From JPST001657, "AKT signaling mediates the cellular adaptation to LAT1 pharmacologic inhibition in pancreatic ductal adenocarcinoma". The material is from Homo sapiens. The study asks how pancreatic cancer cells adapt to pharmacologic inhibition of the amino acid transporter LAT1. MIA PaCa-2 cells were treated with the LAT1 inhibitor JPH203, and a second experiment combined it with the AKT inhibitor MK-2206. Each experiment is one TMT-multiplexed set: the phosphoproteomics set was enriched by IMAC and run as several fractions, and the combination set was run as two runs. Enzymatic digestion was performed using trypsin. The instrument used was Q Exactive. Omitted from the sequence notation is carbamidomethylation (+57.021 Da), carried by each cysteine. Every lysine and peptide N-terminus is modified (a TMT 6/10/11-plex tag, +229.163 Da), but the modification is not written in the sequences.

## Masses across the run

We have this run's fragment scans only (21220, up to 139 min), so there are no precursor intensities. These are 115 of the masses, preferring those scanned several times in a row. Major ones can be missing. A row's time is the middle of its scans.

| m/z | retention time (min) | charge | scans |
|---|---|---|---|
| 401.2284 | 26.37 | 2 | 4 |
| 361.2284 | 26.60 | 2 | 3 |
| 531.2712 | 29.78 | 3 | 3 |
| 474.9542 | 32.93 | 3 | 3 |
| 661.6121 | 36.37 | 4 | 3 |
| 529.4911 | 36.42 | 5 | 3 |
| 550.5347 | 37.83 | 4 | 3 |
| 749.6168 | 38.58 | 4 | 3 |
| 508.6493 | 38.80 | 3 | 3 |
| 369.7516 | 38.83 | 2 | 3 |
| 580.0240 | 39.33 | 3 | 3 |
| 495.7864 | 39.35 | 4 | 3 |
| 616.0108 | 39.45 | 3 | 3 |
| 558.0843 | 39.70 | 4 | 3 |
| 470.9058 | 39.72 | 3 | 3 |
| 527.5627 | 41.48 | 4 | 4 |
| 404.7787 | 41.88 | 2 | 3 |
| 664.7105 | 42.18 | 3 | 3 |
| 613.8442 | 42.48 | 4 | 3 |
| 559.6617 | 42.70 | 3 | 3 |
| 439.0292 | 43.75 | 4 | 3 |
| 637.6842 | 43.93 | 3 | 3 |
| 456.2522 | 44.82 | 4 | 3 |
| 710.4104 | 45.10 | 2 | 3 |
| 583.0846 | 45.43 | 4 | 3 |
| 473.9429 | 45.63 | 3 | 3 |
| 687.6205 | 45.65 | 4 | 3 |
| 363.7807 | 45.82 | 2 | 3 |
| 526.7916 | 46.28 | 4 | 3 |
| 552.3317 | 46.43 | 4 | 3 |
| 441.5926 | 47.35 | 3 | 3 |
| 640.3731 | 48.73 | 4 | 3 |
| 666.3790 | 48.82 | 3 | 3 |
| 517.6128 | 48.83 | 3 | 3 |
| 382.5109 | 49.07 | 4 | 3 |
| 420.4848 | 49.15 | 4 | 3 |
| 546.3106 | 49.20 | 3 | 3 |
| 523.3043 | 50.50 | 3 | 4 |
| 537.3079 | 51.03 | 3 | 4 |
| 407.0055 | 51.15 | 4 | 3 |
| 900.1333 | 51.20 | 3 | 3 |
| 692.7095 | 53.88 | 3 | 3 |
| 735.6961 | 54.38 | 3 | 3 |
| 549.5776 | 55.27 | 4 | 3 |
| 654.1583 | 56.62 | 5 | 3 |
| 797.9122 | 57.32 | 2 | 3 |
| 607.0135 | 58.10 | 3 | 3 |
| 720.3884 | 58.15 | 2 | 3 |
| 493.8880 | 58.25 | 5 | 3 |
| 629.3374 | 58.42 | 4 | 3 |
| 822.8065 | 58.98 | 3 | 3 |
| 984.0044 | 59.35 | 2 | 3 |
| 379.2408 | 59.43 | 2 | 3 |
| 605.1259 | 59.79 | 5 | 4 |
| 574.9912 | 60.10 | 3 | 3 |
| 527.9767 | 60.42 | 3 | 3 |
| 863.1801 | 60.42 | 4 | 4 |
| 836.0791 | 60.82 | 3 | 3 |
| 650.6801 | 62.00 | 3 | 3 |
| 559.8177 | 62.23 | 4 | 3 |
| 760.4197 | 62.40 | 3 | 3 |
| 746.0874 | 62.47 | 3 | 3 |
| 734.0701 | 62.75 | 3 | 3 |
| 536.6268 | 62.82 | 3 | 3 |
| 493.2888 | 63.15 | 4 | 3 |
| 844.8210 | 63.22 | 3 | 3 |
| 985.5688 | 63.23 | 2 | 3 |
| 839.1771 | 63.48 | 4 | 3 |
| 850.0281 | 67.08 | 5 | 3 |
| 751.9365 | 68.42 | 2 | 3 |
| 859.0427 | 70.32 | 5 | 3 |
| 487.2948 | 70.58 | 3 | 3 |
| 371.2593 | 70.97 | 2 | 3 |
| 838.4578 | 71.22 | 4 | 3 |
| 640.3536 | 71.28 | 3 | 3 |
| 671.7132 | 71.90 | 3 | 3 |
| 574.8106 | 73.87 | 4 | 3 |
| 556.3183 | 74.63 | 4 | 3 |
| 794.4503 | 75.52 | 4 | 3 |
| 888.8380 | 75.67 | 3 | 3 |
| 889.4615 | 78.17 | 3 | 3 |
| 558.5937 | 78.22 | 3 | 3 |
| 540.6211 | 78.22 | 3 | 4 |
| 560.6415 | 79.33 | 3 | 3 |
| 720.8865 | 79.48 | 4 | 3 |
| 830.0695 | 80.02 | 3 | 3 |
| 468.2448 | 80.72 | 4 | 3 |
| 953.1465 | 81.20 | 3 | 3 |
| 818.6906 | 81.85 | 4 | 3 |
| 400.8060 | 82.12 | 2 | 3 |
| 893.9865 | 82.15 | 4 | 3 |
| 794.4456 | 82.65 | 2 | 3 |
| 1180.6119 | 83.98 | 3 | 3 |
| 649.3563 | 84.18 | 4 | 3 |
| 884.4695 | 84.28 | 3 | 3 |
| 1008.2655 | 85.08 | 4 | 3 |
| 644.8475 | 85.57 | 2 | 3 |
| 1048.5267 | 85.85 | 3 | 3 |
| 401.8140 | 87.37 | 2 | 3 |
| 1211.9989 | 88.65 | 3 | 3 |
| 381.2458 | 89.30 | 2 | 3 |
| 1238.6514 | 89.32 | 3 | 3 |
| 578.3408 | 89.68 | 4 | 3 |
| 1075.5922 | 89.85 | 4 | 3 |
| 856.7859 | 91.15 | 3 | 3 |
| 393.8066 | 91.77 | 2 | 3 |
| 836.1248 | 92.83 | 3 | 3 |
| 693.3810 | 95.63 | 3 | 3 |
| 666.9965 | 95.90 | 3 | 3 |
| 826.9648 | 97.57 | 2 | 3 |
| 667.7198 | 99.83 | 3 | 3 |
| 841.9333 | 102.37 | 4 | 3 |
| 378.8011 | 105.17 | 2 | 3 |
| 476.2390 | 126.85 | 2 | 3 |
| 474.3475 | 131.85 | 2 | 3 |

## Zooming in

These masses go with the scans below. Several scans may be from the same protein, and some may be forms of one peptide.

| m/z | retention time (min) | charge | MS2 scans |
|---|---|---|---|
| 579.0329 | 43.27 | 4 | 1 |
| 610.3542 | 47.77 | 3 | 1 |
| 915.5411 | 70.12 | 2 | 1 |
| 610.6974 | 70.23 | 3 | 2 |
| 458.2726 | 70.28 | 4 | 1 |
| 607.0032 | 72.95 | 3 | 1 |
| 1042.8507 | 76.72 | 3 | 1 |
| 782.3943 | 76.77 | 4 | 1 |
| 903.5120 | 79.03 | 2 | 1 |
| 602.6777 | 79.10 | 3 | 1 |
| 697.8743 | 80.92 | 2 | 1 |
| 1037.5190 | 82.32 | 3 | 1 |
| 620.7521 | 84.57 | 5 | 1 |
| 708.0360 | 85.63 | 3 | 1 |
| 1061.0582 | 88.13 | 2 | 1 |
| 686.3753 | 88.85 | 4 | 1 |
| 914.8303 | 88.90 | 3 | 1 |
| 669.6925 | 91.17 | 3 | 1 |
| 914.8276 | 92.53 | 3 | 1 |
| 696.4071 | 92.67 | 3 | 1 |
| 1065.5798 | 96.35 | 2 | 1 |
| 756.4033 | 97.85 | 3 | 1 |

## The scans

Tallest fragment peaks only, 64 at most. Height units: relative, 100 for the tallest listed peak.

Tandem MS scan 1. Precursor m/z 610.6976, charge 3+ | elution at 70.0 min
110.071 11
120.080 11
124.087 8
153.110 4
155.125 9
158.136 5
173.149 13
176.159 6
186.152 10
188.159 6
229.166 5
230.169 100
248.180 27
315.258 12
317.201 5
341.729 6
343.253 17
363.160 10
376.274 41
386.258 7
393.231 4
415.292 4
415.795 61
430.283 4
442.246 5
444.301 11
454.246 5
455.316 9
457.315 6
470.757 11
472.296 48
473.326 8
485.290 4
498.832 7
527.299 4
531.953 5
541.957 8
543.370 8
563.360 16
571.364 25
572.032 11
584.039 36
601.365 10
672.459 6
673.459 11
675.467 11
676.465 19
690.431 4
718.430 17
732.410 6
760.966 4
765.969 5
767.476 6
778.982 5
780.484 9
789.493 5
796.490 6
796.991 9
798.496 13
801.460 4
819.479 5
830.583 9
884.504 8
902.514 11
Peaks accounted for: 230.169: cleaved tag, 415.795: y(3)^2, 472.296: b(2), 376.274: y(1), 571.364: b(3), 343.253: b(1), 718.430: b(4), 315.258: a(1), 444.301: a(2), 902.514: b(6)-H3PO4, 120.080: F immonium, 830.583: y(3), 543.370: a(3), 457.315: y(4)-H3PO4^2, 819.479: b(5)
Peptide candidates:
1) LEVFTT(+79.97)PKK (0.98)
Source protein: Protein ELYS (AHCTF1, Q8WYP5)

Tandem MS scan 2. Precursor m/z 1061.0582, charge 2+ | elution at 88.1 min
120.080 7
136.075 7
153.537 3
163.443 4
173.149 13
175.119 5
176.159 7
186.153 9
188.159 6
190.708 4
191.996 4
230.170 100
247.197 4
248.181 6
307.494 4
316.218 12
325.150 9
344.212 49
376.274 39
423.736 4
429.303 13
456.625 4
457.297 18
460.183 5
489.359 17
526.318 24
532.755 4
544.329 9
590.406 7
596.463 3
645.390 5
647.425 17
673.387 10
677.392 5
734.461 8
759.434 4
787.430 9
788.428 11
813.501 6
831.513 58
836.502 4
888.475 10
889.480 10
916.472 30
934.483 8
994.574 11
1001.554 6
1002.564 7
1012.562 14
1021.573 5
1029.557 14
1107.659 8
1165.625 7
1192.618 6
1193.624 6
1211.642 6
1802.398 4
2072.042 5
Peaks accounted for: 230.170: cleaved tag, 831.513: y(6), 344.212: b(1), 376.274: y(1), 916.472: b(6)-H3PO4, 526.318: b(3)-H3PO4, 457.297: b(2), 489.359: y(2), 647.425: y(4), 1029.557: b(7)-H3PO4, 429.303: a(2), 316.218: a(1), 994.574: y(7), 673.387: b(4)-H3PO4, 787.430: b(5)-H3PO4, 1107.659: y(8), 734.461: y(5), 136.075: Y immonium, 120.080: F immonium, 590.406: y(3), 1193.624: b(8)-H3PO4+i, 1192.618: b(8)-H3PO4, 813.501: y(6)-H2O
Peptide candidates:
1) NLS(+79.97)FNELYPSGTLK (0.99)
Source protein: Protein ELYS (AHCTF1, Q8WYP5)

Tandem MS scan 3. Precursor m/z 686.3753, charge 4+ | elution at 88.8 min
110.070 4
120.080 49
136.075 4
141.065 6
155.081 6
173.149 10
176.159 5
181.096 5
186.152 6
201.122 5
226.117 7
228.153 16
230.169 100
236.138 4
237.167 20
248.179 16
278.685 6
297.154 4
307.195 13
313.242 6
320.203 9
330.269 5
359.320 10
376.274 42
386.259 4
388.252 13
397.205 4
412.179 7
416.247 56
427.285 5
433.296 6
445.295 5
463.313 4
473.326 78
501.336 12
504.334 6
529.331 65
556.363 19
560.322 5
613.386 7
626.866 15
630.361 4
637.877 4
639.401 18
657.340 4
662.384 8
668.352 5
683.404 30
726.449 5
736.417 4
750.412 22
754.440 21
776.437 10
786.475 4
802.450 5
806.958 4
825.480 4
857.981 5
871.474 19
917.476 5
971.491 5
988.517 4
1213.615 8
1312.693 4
Peaks accounted for: 230.169: cleaved tag, 473.326: y(2), 529.331: b(2), 416.247: b(1), 120.080: F immonium, 376.274: y(1), 683.404: b(4), 750.412: b(10)^2, 754.440: b(5), 237.167: y(2)^2, 556.363: y(3)-H3PO4, 871.474: b(12)^2, 388.252: a(1), 501.336: a(2), 226.117: int(PGA), 412.179: int(PGAAD), 155.081: int(PG), 278.685: y(3)-H3PO4^2, 560.322: int(DSK), 445.295: int(SK), 726.449: a(5), 427.285: int(SK-H2O), 806.958: b(11)^2, 297.154: int(PGAA), 825.480: b(6)
Peptide candidates:
1) WIPGAADDSKLEVFTT(+79.97)PK (0.99)
Source protein: Protein ELYS (AHCTF1, Q8WYP5)

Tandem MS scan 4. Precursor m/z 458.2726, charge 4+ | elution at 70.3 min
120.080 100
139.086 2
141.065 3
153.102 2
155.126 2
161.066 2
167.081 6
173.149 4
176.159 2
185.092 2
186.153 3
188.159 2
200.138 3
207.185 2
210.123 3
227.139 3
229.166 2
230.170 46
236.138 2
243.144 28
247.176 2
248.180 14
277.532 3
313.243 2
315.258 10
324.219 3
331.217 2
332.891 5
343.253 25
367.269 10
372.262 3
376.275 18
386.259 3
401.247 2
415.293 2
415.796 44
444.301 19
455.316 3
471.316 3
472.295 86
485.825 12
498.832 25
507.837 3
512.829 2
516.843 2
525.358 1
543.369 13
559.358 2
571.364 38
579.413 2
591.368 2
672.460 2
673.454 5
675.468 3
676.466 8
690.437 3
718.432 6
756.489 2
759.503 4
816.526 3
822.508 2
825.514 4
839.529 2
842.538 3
The same neutral mass as scan 1, at another charge and at about the same time. Shared peaks include that scan's b(1), b(2), b(3), b(4), y(1) and y(3)^2.
Peaks accounted for: 120.080: F immonium, 472.295: b(2), 230.170: cleaved tag, 415.796: y(3)^2, 571.364: b(3), 343.253: b(1), 444.301: a(2), 376.275: y(1), 543.369: a(3), 367.269: y(2)^2, 315.258: a(1), 718.432: b(4), 507.837: y(5)-H3PO4^2, 455.316: int(PK), 277.532: y(3)^3, 690.437: a(4)
Peptide candidates:
1) LEVFTT(+79.97)PKK (0.80)
2) LEVFT(+79.97)TPKK (0.20)
Source protein: Protein ELYS (AHCTF1, Q8WYP5)

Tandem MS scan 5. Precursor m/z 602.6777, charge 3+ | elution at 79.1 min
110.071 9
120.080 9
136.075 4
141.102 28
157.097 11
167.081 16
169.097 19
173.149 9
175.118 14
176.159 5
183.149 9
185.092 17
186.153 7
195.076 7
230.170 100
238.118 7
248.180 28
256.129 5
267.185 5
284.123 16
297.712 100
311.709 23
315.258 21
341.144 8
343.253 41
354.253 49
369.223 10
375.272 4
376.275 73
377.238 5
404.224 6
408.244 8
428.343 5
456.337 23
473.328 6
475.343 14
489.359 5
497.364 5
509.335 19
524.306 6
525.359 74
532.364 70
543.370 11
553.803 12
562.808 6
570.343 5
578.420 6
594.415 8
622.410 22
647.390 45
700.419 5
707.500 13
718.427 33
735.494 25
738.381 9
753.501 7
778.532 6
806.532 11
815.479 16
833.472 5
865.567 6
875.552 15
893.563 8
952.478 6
Peaks accounted for: 230.170: cleaved tag, 525.359: b(3)-H3PO4, 376.275: y(1), 532.364: y(3), 647.390: y(4), 343.253: b(1), 718.427: y(5), 141.102: int(PA-CO), 735.494: b(5)-H3PO4, 456.337: b(2), 622.410: b(4)-H3PO4, 315.258: a(1), 169.097: int(PA), 185.092: int(SP), 815.479: y(6), 167.081: int(SP-H2O), 284.123: int(PAD), 475.343: y(2), 157.097: int(GV), 806.532: b(6)-H3PO4, 408.244: y(6)^2, 893.563: b(7)-H3PO4, 341.144: int(PADG), 238.118: int(ASP-H2O), 256.129: int(ASP), 700.419: y(5)-H2O, 428.343: a(2), 833.472: b(5)
Peptide candidates:
1) LIS(+79.97)PLASPADGVK (0.99)
Source protein: Protein ELYS (AHCTF1, Q8WYP5)

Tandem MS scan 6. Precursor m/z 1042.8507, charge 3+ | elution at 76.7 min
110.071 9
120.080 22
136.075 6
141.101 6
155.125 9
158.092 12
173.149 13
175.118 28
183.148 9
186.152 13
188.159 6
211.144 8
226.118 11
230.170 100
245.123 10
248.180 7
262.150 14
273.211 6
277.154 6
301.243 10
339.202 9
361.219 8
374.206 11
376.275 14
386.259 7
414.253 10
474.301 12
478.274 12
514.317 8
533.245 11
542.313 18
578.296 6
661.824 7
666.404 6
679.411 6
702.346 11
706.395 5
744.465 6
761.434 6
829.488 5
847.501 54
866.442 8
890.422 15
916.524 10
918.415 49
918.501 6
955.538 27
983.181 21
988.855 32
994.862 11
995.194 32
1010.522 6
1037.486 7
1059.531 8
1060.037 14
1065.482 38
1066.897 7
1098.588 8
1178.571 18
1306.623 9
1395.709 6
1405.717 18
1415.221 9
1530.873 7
Peaks accounted for: 230.170: cleaved tag, 847.501: y(7), 918.415: b(6), 1065.482: b(7), 175.118: y(1), 120.080: F immonium, 1178.571: b(8), 542.313: b(3), 890.422: a(6), 262.150: y(2), 474.301: y(4), 158.092: y(1)-NH3, 702.346: b(4), 374.206: int(PLY), 245.123: y(2)-NH3, 414.253: b(2), 916.524: y(8)-H3PO4, 1306.623: b(9), 361.219: y(3), 514.317: a(3), 1037.486: a(7), 386.259: a(2), 136.075: Y immonium, 829.488: y(7)-H2O
Peptide candidates:
1) PSQCSEFIQQSSM(+15.99)KS(+79.97)PLYLVSR (0.95)
Source protein: Protein ELYS (AHCTF1, Q8WYP5)

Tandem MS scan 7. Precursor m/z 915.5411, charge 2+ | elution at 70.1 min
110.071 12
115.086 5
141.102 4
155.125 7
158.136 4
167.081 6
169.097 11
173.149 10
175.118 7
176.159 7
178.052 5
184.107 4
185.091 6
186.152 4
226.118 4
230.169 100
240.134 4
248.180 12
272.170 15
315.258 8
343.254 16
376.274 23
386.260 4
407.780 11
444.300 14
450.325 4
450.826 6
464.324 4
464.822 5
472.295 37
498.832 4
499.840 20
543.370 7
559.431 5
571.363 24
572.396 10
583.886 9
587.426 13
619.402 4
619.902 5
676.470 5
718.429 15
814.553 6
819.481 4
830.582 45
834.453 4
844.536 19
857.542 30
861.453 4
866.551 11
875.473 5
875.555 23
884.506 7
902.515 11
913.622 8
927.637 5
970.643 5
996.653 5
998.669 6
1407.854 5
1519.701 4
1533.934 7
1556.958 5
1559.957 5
Same neutral mass as scan 1, in a different charge state and at about the same time. Shared peaks include scan 1's b(1), b(2), b(3), b(4), b(5), y(1) and y(3).
Peaks accounted for: 230.169: cleaved tag, 830.582: y(3), 472.295: b(2), 571.363: b(3), 376.274: y(1), 343.254: b(1), 718.429: b(4), 444.300: a(2), 902.515: b(6)-H3PO4, 866.551: precursor-H3PO4^2, 315.258: a(1), 913.622: y(4)-H3PO4, 543.370: a(3), 819.481: b(5)
Peptide candidates:
1) LEVFTT(+79.97)PKK (0.99)
Source protein: Protein ELYS (AHCTF1, Q8WYP5)

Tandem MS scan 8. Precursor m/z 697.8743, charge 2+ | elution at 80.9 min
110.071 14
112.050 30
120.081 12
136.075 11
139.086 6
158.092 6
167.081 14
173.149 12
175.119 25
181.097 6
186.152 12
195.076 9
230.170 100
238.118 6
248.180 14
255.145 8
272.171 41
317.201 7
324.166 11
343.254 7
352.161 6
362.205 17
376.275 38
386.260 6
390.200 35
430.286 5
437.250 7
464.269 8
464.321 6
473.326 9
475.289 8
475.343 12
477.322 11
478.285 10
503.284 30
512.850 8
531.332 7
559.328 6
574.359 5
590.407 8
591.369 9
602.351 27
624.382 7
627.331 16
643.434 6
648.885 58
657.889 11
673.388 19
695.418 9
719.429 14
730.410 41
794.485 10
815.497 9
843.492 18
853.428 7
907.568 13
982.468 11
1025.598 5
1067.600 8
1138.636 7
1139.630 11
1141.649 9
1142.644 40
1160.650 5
Peaks accounted for: 230.170: cleaved tag, 648.885: precursor-H3PO4^2, 730.410: b(5), 272.171: y(2), 390.200: b(1), 503.284: b(2), 602.351: b(3), 175.119: y(1), 673.388: b(4), 843.492: b(6), 362.205: a(1), 907.568: y(9)-H3PO4, 324.166: y(5)-H2O^2, 794.485: y(8)-H3PO4, 815.497: a(6), 695.418: y(7)-H3PO4, 475.289: a(2), 255.145: y(2)-NH3, 624.382: y(6)-H3PO4, 158.092: y(1)-NH3, 574.359: a(3), 1025.598: b(8)-H3PO4
Peptide candidates:
1) CLVAGLLS(+79.97)PR (0.99)
Source protein: Protein ELYS (AHCTF1, Q8WYP5)

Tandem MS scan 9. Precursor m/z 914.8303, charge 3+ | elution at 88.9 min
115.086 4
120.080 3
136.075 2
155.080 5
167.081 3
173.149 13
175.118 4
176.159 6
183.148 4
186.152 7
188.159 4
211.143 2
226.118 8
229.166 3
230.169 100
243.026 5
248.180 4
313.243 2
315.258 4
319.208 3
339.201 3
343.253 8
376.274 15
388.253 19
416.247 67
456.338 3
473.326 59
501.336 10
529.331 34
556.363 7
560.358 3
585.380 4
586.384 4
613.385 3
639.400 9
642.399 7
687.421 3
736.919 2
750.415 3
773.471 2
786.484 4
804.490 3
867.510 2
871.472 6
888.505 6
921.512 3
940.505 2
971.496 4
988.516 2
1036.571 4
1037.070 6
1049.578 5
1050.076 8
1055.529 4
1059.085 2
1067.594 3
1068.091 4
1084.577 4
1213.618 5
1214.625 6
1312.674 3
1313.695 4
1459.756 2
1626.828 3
Same neutral mass as scan 3, in a different charge state and at about the same time. Shared peaks include that scan's b(1), b(2), b(10)^2, b(12)^2, y(1) and y(2).
Peaks accounted for: 230.169: cleaved tag, 416.247: b(1), 473.326: y(2), 529.331: b(2), 388.253: a(1), 376.274: y(1), 501.336: a(2), 226.118: int(PGA), 556.363: y(3)-H3PO4, 871.472: b(12)^2, 155.080: int(PG), 1055.529: b(8), 183.148: int(IP-CO), 750.415: b(10)^2, 120.080: F immonium, 339.201: int(IPGA), 687.421: int(SKLE), 211.143: int(IP), 940.505: b(7)
Peptide candidates:
1) WIPGAADDSKLEVFTT(+79.97)PK (0.90)
2) WIPGAADDSKLEVFT(+79.97)TPK (0.10)
Source protein: Protein ELYS (AHCTF1, Q8WYP5)

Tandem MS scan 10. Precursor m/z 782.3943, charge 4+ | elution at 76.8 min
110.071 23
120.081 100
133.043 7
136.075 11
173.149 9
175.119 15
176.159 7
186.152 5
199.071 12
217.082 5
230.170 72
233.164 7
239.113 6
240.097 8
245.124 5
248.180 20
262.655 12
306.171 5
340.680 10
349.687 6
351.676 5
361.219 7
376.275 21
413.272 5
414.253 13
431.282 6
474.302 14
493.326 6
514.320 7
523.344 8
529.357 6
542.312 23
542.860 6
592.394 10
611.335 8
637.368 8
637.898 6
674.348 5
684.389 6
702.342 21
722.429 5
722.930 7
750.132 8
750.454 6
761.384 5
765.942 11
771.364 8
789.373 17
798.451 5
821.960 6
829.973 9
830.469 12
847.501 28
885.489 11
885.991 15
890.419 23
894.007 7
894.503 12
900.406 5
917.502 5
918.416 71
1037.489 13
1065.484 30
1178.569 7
The same neutral mass as scan 6, at another charge and at about the same time. The peaks in common include that scan's b(4), b(6), b(7), b(8), y(1), y(3), y(4) and y(7).
Peaks accounted for: 120.081: F immonium, 230.170: cleaved tag, 918.416: b(6), 1065.484: b(7), 847.501: y(7), 542.312: b(3), 890.419: a(6), 702.342: b(4), 789.373: b(5), 175.119: y(1), 474.302: y(4), 414.253: b(2), 1037.489: a(7), 830.469: y(7)-NH3, 199.071: int(SE-H2O), 136.075: Y immonium, 771.364: b(5)-H2O, 637.368: y(5), 133.043: C(cam) immonium, 1178.569: b(8), 514.320: a(3), 361.219: y(3), 750.454: y(6), 761.384: a(5), 245.124: y(2)-NH3, 900.406: b(6)-H2O, 217.082: int(SE), 674.348: a(4)
Peptide candidates:
1) PSQCSEFIQQSSM(+15.99)KS(+79.97)PLYLVSR (0.55)
2) PSQCSEFIQQS(+79.97)SM(+15.99)KSPLYLVSR (0.25)
3) PSQCSEFIQQSS(+79.97)M(+15.99)KSPLYLVSR (0.20)
Source protein: Protein ELYS (AHCTF1, Q8WYP5)

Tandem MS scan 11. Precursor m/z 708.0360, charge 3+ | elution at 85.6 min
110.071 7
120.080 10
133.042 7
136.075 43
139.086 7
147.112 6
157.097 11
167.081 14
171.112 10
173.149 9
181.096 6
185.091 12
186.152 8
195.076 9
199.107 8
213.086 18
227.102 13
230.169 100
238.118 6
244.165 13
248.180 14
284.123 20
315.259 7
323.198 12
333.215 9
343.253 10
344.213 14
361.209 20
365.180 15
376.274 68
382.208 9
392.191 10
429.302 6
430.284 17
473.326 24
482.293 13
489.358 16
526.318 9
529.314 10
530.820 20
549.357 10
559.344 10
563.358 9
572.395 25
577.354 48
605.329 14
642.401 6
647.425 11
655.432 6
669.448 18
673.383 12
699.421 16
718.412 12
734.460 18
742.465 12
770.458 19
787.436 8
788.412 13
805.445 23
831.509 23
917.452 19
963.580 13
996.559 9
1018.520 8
Peaks accounted for: 230.169: cleaved tag, 376.274: y(1), 136.075: Y immonium, 572.395: y(3)-H2O, 831.509: y(6), 805.445: b(5), 917.452: b(6)-NH3, 734.460: y(5), 489.358: y(2), 344.213: b(1), 788.412: b(5)-NH3, 673.383: b(4)-H2O, 647.425: y(4), 120.080: F immonium, 526.318: b(3)-H2O, 787.436: b(5)-H2O, 429.302: a(2)
Peptide candidates:
1) NLSFNELY(+79.97)PSGTLK picked at isotope +1 (0.70)
2) NLS(+79.97)FNELYPSGTLK picked at isotope +1 (0.20)
Source protein: Protein ELYS (AHCTF1, Q8WYP5)

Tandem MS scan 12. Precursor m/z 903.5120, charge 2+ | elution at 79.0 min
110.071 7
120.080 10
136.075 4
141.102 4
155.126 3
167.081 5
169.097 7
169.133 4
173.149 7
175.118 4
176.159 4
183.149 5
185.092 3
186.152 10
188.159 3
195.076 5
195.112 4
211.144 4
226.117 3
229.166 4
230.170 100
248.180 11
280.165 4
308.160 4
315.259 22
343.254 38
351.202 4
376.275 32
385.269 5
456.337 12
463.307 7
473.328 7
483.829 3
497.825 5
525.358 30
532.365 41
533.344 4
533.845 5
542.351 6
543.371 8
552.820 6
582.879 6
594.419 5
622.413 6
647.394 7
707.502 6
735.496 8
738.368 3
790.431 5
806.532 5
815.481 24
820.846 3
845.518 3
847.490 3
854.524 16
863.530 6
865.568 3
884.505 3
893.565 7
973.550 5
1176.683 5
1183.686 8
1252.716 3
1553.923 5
The same neutral mass as scan 5, at another charge and at about the same time. The peaks in common include scan 5's b(1), b(2), y(1), y(3), y(4) and y(6).
Peaks accounted for: 230.170: cleaved tag, 532.365: y(3), 343.254: b(1), 376.275: y(1), 525.358: b(3)-H3PO4, 815.481: y(6), 315.259: a(1), 854.524: precursor-H3PO4^2, 456.337: b(2), 735.496: b(5)-H3PO4, 1183.686: y(10), 169.097: int(PA), 647.394: y(4), 893.565: b(7)-H3PO4, 622.413: b(4)-H3PO4, 1176.683: b(10)-H3PO4, 806.532: b(6)-H3PO4, 167.081: int(SP-H2O), 973.550: y(8), 183.149: int(PL-CO), 141.102: int(PA-CO), 211.144: int(PL), 185.092: int(SP), 884.505: y(7)-H2O, 1252.716: y(11)-H3PO4
Peptide candidates:
1) LIS(+79.97)PLASPADGVK (0.99)
Source protein: Protein ELYS (AHCTF1, Q8WYP5)

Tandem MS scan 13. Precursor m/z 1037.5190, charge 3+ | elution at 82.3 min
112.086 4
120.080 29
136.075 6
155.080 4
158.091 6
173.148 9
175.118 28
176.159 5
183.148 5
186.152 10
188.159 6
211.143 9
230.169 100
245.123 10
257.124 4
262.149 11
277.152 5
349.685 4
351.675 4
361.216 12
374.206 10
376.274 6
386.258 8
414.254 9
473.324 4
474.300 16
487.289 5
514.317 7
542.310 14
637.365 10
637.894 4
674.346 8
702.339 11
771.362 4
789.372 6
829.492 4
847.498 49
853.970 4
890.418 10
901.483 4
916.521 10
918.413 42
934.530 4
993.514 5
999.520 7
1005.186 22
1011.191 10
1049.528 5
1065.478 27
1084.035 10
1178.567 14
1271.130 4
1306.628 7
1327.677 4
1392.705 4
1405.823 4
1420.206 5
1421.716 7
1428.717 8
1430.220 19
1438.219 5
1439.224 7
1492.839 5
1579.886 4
Compared with scan 6, the neutral mass is about 16.00 Da lighter. Shared peaks include scan 6's b(7), b(8), b(9), y(1), y(2), y(3), y(4) and y(7).
Peaks accounted for: 230.169: cleaved tag, 847.498: y(7), 918.413: b(6), 120.080: F immonium, 175.118: y(1), 1065.478: b(7), 474.300: y(4), 1178.567: b(8), 542.310: b(3), 361.216: y(3), 262.149: y(2), 702.339: b(4), 890.418: a(6), 245.123: y(2)-NH3, 374.206: int(PLY), 916.521: y(8)-H3PO4, 637.365: y(5), 414.254: b(2), 211.143: int(PL), 674.346: a(4), 386.258: a(2), 514.317: a(3), 1306.628: b(9), 136.075: Y immonium, 158.091: y(1)-NH3, 789.372: b(5), 487.289: int(PLYL), 183.148: int(PL-CO), 277.152: int(LY), 112.086: R-NH3 immonium, 257.124: int(QQ), 853.970: y(13)-H3PO4^2, 829.492: y(7)-H2O, 771.362: b(5)-H2O
Peptide candidates:
1) PSQCSEFIQQSSMKS(+79.97)PLYLVSR (0.60)
2) PSQCSEFIQQS(+79.97)SMKSPLYLVSR (0.25)
3) PSQCSEFIQQSS(+79.97)MKSPLYLVSR (0.15)
Source protein: Protein ELYS (AHCTF1, Q8WYP5)

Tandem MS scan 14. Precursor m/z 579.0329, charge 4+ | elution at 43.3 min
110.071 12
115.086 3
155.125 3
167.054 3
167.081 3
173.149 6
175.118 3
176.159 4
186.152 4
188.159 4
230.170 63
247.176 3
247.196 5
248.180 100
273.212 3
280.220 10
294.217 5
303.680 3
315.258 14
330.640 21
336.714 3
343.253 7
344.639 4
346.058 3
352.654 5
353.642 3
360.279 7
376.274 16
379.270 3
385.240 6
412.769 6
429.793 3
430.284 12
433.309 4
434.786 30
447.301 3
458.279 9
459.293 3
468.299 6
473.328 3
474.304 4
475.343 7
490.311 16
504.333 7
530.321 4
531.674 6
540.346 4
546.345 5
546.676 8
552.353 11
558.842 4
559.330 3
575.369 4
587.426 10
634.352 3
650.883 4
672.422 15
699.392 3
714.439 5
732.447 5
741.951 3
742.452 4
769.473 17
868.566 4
Peaks accounted for: 230.170: cleaved tag, 376.274: y(1), 490.311: y(2), 315.258: a(1), 430.284: b(2), 458.279: b(6)^2, 343.253: b(1), 559.330: b(3)
Peptide candidates:
1) ISESLRT(+79.97)VNM(+15.99)T(+79.97)WNK (0.30)
2) ISES(+79.97)LRTVNM(+15.99)T(+79.97)WNK (0.10)
3) ISES(+79.97)LRT(+79.97)VNM(+15.99)TWNK (0.10)
Source protein: Utrophin (UTRN, P46939), if the peptide is right

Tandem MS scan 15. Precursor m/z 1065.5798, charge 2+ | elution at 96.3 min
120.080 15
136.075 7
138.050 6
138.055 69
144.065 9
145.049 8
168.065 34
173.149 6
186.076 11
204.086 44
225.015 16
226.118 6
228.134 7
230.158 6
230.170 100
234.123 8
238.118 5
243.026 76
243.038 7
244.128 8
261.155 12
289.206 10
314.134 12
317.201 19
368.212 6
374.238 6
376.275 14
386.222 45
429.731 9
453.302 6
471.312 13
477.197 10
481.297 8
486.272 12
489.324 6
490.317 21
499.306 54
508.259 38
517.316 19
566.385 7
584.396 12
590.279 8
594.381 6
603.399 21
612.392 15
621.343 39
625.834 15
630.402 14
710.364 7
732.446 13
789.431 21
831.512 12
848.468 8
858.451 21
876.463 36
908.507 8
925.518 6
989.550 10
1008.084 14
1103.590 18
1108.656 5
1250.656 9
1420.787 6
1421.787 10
Peaks accounted for: 230.170: cleaved tag, 499.306: b(3)-H3PO4, 386.222: b(2)-H3PO4, 603.399: y(3), 490.317: y(2), 317.201: b(1), 612.392: b(4)-H3PO4, 376.275: y(1), 732.446: y(4), 831.512: y(5), 314.134: int(PTD), 289.206: a(1), 477.197: int(PTDY), 1421.787: y(10)+i, 590.279: int(PTDYL), 710.364: b(4), 136.075: Y immonium, 1420.787: y(10), 925.518: b(7)-H3PO4
Peptide candidates:
1) SS(+79.97)LLPTDYLVEINK (0.85)
2) SSLLPT(+79.97)DYLVEINK (0.10)
Source protein: Utrophin (UTRN, P46939)

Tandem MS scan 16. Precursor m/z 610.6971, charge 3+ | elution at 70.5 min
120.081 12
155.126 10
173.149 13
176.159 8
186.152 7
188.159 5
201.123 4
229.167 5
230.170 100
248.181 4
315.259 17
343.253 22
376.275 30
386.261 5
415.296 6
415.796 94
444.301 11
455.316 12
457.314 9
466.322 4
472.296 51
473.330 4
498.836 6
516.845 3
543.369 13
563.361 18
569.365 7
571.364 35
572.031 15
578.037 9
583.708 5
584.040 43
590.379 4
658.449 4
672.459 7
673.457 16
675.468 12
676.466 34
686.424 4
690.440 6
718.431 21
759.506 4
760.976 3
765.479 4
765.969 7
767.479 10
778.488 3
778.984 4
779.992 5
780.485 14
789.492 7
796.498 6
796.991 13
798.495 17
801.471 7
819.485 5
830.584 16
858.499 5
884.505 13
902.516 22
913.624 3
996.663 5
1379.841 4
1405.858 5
Same precursor as scan 1. Recurring here: scan 1's b(1), b(2), b(3), b(4), b(5), y(1), y(3) and y(3)^2.
Peaks accounted for: 230.170: cleaved tag, 415.796: y(3)^2, 472.296: b(2), 571.364: b(3), 376.275: y(1), 343.253: b(1), 902.516: b(6)-H3PO4, 718.431: b(4), 315.259: a(1), 830.584: y(3), 543.369: a(3), 120.081: F immonium, 455.316: int(PK), 444.301: a(2), 578.037: precursor-H3PO4^3, 457.314: y(4)-H3PO4^2, 801.471: b(5)-H2O, 690.440: a(4), 819.485: b(5), 913.624: y(4)-H3PO4
Peptide candidates:
1) LEVFTT(+79.97)PKK (0.98)
Source protein: Protein ELYS (AHCTF1, Q8WYP5)

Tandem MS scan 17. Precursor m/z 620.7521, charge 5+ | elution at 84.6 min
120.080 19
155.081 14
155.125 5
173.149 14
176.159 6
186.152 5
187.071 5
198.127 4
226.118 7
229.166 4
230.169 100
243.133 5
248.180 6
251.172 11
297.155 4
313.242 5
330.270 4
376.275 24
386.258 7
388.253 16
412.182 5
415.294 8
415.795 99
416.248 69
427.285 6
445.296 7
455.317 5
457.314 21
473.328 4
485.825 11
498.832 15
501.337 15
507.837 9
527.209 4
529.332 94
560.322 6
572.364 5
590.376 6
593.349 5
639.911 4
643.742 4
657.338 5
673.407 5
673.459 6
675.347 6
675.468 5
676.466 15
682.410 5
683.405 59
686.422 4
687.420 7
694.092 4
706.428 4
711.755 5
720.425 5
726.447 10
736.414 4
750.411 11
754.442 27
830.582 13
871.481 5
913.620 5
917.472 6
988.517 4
Compared with scan 3, this peptide measures about 357.25 Da heavier. Shared peaks include that scan's b(1), b(2), b(4), b(5), b(10)^2, b(12)^2 and y(1). Shifted by that mass, divided by the ion's charge: that scan's y(2) to 830.582 (y(3) here), y(2)^2 to 415.795 (y(3)^2 here).
Peaks accounted for: 230.169: cleaved tag, 415.795: y(3)^2, 529.332: b(2), 416.248: b(1), 683.405: b(4), 754.442: b(5), 376.275: y(1), 457.314: y(4)-H3PO4^2, 120.080: F immonium, 388.253: a(1), 501.337: a(2), 155.081: int(PG), 830.582: y(3), 750.411: b(10)^2, 726.447: a(5), 507.837: y(5)-H3PO4^2, 226.118: int(PGA), 687.420: int(SKLE), 445.296: int(SK), 675.347: int(DDSK), 427.285: int(SK-H2O), 560.322: int(DSK), 412.182: int(PGAAD), 673.407: int(DSKL), 243.133: int(LE), 455.317: int(PK), 871.481: b(12)^2, 913.620: y(4)-H3PO4, 187.071: int(AD), 527.209: int(PGAADD), 297.155: int(PGAA)
Peptide candidates:
1) WIPGAADDSKLEVFTT(+79.97)PKK (0.99)
Source protein: Protein ELYS (AHCTF1, Q8WYP5)

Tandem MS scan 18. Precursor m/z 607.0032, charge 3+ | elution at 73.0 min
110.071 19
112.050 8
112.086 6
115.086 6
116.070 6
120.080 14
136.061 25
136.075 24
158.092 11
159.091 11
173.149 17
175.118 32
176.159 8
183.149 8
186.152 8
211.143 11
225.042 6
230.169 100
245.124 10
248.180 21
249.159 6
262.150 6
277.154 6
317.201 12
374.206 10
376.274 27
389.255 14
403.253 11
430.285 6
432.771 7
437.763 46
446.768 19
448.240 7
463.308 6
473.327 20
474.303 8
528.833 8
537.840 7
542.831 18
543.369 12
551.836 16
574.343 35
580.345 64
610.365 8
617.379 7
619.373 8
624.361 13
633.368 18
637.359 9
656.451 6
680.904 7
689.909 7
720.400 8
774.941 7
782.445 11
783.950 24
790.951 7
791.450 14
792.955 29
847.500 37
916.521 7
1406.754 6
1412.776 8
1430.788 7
Compared with scan 6, the neutral mass is about 1307.54 Da lighter. Shared peaks include that scan's y(1), y(2), y(4) and y(7).
Peaks accounted for: 230.169: cleaved tag, 437.763: b(4)-H3PO4^2, 847.500: y(7), 574.343: precursor-H3PO4^3, 175.118: y(1), 136.075: Y immonium, 542.831: b(6)-H3PO4^2, 624.361: b(7)-H3PO4^2, 317.201: b(1), 158.092: y(1)-NH3, 403.253: b(3)^2, 374.206: int(PLY), 245.124: y(2)-NH3, 637.359: y(5), 474.303: y(4), 448.240: b(2), 680.904: b(8)-H3PO4^2, 916.521: y(8)-H3PO4, 262.150: y(2), 112.086: R-NH3 immonium
Peptide candidates:
1) SMKS(+79.97)PLYLVSR (0.99)
Source protein: Protein ELYS (AHCTF1, Q8WYP5)

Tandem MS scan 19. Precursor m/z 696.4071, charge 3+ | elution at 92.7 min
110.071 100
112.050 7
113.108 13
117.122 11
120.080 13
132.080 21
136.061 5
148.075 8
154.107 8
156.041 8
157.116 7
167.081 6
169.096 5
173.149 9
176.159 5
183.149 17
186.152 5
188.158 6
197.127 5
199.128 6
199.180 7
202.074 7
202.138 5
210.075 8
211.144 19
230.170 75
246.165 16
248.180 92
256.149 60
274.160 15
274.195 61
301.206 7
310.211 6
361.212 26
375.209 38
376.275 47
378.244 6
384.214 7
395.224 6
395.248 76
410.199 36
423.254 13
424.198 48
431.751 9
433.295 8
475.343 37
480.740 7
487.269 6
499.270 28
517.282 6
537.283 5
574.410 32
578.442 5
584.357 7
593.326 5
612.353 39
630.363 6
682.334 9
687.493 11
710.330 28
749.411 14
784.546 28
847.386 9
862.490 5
Peaks accounted for: 110.071: H immonium, 230.170: cleaved tag, 424.198: b(5)^2, 376.275: y(1), 612.353: b(4)-H3PO4, 375.209: b(5)-H3PO4^2, 475.343: y(2), 574.410: y(3), 710.330: b(4), 499.270: b(3)-H3PO4, 784.546: y(5), 749.411: b(5)-H3PO4, 687.493: y(4), 682.334: a(4), 847.386: b(5), 431.751: b(6)-H3PO4^2, 301.206: b(1), 480.740: b(6)^2, 310.211: int(PLV), 537.283: b(7)^2, 862.490: b(6)-H3PO4
Peptide candidates:
1) AS(+79.97)ELHLLETPLVVK (0.90)
Source protein: Protein ELYS (AHCTF1, Q8WYP5)

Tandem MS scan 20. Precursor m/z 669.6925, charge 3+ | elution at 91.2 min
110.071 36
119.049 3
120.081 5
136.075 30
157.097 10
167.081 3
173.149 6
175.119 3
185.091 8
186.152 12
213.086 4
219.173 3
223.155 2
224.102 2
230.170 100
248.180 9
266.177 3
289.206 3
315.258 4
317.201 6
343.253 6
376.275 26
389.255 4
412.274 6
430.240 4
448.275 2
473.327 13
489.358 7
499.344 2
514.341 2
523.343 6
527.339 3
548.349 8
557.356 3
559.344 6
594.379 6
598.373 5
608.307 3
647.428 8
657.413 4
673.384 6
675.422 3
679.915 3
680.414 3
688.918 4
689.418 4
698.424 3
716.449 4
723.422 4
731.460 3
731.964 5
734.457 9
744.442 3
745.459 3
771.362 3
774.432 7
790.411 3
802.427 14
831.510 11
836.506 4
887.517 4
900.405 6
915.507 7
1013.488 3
Compared with scan 2, this peptide measures about 114.05 Da lighter. Shared peaks include that scan's y(1), y(2), y(4), y(5) and y(6). Moved by the same mass: that scan's b(2) to 343.253 (b(1) here).
Peaks accounted for: 230.170: cleaved tag, 136.075: Y immonium, 376.275: y(1), 802.427: b(5)-H3PO4, 831.510: y(6), 734.457: y(5), 647.428: y(4), 915.507: b(6)-H3PO4, 489.358: y(2), 900.405: b(5), 343.253: b(1), 412.274: b(2)-H3PO4, 673.384: b(4)-H3PO4, 559.344: b(3)-H3PO4, 120.081: F immonium, 315.258: a(1), 716.449: y(5)-H2O, 771.362: b(4), 1013.488: b(6)
Peptide candidates:
1) LS(+79.97)FNELYPSGTLK (0.99)
Source protein: Protein ELYS (AHCTF1, Q8WYP5)

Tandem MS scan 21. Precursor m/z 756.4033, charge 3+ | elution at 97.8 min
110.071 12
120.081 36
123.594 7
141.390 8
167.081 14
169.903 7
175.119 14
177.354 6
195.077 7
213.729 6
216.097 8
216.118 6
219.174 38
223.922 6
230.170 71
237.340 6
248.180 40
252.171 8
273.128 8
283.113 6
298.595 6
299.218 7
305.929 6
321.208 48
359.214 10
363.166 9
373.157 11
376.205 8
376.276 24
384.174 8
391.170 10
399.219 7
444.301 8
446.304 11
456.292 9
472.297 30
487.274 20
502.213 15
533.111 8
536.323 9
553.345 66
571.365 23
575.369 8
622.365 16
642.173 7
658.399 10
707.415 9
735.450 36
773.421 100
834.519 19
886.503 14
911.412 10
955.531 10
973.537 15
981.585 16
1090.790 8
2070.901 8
Peaks accounted for: 773.421: b(5), 230.170: cleaved tag, 553.345: y(5), 735.450: y(7)-H3PO4, 120.081: F immonium, 472.297: b(2), 571.365: b(3), 834.519: y(8)-H3PO4, 622.365: y(6)-H3PO4, 981.585: y(9)-H3PO4, 973.537: b(7), 175.119: y(1), 886.503: b(6), 658.399: b(4), 955.531: b(7)-H2O, 359.214: b(1), 536.323: y(5)-NH3, 363.166: int(SQF), 456.292: y(4), 444.301: a(2), 216.097: int(SQ)
Peptide candidates:
1) ELVSDLSSQFVIS(+79.97)PPALR (0.99)
Source protein: Protein ELYS (AHCTF1, Q8WYP5)

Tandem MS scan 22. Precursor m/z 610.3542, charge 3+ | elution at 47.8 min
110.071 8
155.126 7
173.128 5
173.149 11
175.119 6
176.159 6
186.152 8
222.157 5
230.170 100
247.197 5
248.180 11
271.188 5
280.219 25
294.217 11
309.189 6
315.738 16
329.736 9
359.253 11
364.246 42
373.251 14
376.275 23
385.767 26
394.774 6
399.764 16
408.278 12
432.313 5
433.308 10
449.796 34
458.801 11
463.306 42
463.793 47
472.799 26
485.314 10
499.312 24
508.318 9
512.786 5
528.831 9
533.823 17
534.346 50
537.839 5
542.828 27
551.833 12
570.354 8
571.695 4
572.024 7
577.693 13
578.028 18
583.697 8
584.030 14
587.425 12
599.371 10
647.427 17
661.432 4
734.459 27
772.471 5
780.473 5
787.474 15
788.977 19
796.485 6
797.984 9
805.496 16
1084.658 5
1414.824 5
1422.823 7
Peaks accounted for: 230.170: cleaved tag, 534.346: y(3), 463.793: b(5)-H3PO4^2, 463.306: y(2), 364.246: b(3)-H3PO4^2, 734.459: y(5), 542.828: b(7)-H3PO4^2, 499.312: b(6)-H3PO4^2, 376.275: y(1), 578.028: precursor-H3PO4^3+i, 647.427: y(4), 805.496: y(6), 399.764: b(4)-H3PO4^2, 577.693: precursor-H3PO4^3, 587.425: b(1), 294.217: b(1)^2, 599.371: b(8)-H3PO4^2, 329.736: b(2)^2, 1084.658: b(7)-H3PO4, 512.786: b(5)^2
Peptide candidates:
1) KAS(+79.97)AQASLASK (0.99)
Source protein: Pericentriolar material 1 protein (PCM1, Q15154)

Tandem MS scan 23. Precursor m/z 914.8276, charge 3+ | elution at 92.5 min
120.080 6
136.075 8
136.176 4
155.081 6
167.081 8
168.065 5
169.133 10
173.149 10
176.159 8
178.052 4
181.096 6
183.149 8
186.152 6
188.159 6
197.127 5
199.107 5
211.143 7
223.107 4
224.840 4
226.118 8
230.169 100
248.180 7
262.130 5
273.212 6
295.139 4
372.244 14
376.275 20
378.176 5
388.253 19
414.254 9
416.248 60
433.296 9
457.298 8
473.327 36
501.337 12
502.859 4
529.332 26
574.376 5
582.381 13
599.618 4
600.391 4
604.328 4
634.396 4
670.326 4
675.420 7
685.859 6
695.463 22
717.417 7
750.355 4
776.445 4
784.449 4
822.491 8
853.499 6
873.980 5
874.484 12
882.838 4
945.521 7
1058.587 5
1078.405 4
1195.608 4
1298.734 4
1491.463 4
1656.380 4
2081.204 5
Same precursor as scan 9, but 4 min later. A modification may sit on another residue here, which would move the fragments between the two sites. The peaks in common include that scan's b(1), b(2), y(1) and y(2).
Peaks accounted for: 230.169: cleaved tag, 416.248: b(1), 473.327: y(2), 529.332: b(2), 376.275: y(1), 388.253: a(1), 582.381: int(KLE-H2O), 501.337: a(2), 226.118: int(PGA), 822.491: y(5), 675.420: y(4), 120.080: F immonium, 1058.587: y(16)-H3PO4^2, 574.376: y(3), 600.391: int(KLE)
Peptide candidates:
1) WIPGAADDS(+79.97)KLEVFTTPK (0.90)
Source protein: Protein ELYS (AHCTF1, Q8WYP5)

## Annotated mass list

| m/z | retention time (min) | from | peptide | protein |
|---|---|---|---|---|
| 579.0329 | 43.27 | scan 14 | ISESLRT(+79.97)VNM(+15.99)T(+79.97)WNK (only a guess) | UTRN, if the peptide is right |
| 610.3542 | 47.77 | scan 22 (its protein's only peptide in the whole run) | KAS(+79.97)AQASLASK | PCM1 (rests on one peptide) |
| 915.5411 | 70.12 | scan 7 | LEVFTT(+79.97)PKK | AHCTF1 |
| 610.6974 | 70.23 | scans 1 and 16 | LEVFTT(+79.97)PKK | AHCTF1 |
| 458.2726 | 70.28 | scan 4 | LEVFTT(+79.97)PKK (site uncertain) | AHCTF1 |
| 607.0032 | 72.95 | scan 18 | SMKS(+79.97)PLYLVSR | AHCTF1 |
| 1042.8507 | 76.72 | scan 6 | PSQCSEFIQQSSM(+15.99)KS(+79.97)PLYLVSR | AHCTF1 |
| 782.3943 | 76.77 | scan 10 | PSQCSEFIQQSSM(+15.99)KS(+79.97)PLYLVSR (site uncertain) | AHCTF1 |
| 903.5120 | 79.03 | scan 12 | LIS(+79.97)PLASPADGVK | AHCTF1 |
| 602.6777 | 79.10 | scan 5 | LIS(+79.97)PLASPADGVK | AHCTF1 |
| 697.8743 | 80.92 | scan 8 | CLVAGLLS(+79.97)PR | AHCTF1 |
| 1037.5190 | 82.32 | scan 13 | PSQCSEFIQQSSMKS(+79.97)PLYLVSR (site uncertain) | AHCTF1 |
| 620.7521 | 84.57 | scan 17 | WIPGAADDSKLEVFTT(+79.97)PKK | AHCTF1 |
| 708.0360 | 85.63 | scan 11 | NLSFNELY(+79.97)PSGTLK picked at isotope +1 (site uncertain) | AHCTF1 |
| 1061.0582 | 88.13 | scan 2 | NLS(+79.97)FNELYPSGTLK | AHCTF1 |
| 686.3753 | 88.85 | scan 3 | WIPGAADDSKLEVFTT(+79.97)PK | AHCTF1 |
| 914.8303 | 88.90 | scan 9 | WIPGAADDSKLEVFTT(+79.97)PK (site uncertain) | AHCTF1 |
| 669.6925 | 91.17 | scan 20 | LS(+79.97)FNELYPSGTLK | AHCTF1 |
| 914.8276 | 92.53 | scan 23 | WIPGAADDS(+79.97)KLEVFTTPK | AHCTF1 |
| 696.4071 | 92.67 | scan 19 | AS(+79.97)ELHLLETPLVVK | AHCTF1 |
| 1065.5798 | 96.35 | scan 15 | SS(+79.97)LLPTDYLVEINK (site uncertain) | UTRN |
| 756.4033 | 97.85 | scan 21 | ELVSDLSSQFVIS(+79.97)PPALR | AHCTF1 |

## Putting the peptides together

- Scans 1, 2, 3, 4, 5, 6, 7, 8, 9, 10, 11, 12, 13, 16, 17, 18, 19, 20, 21 and 23: 11 peptides of Protein ELYS (AHCTF1, Q8WYP5). These scans cover residues 521-530, 1128-1149, 1167-1180, 1242-1260, 1539-1552, 2142-2159 and 2220-2232 of its 2266 residues.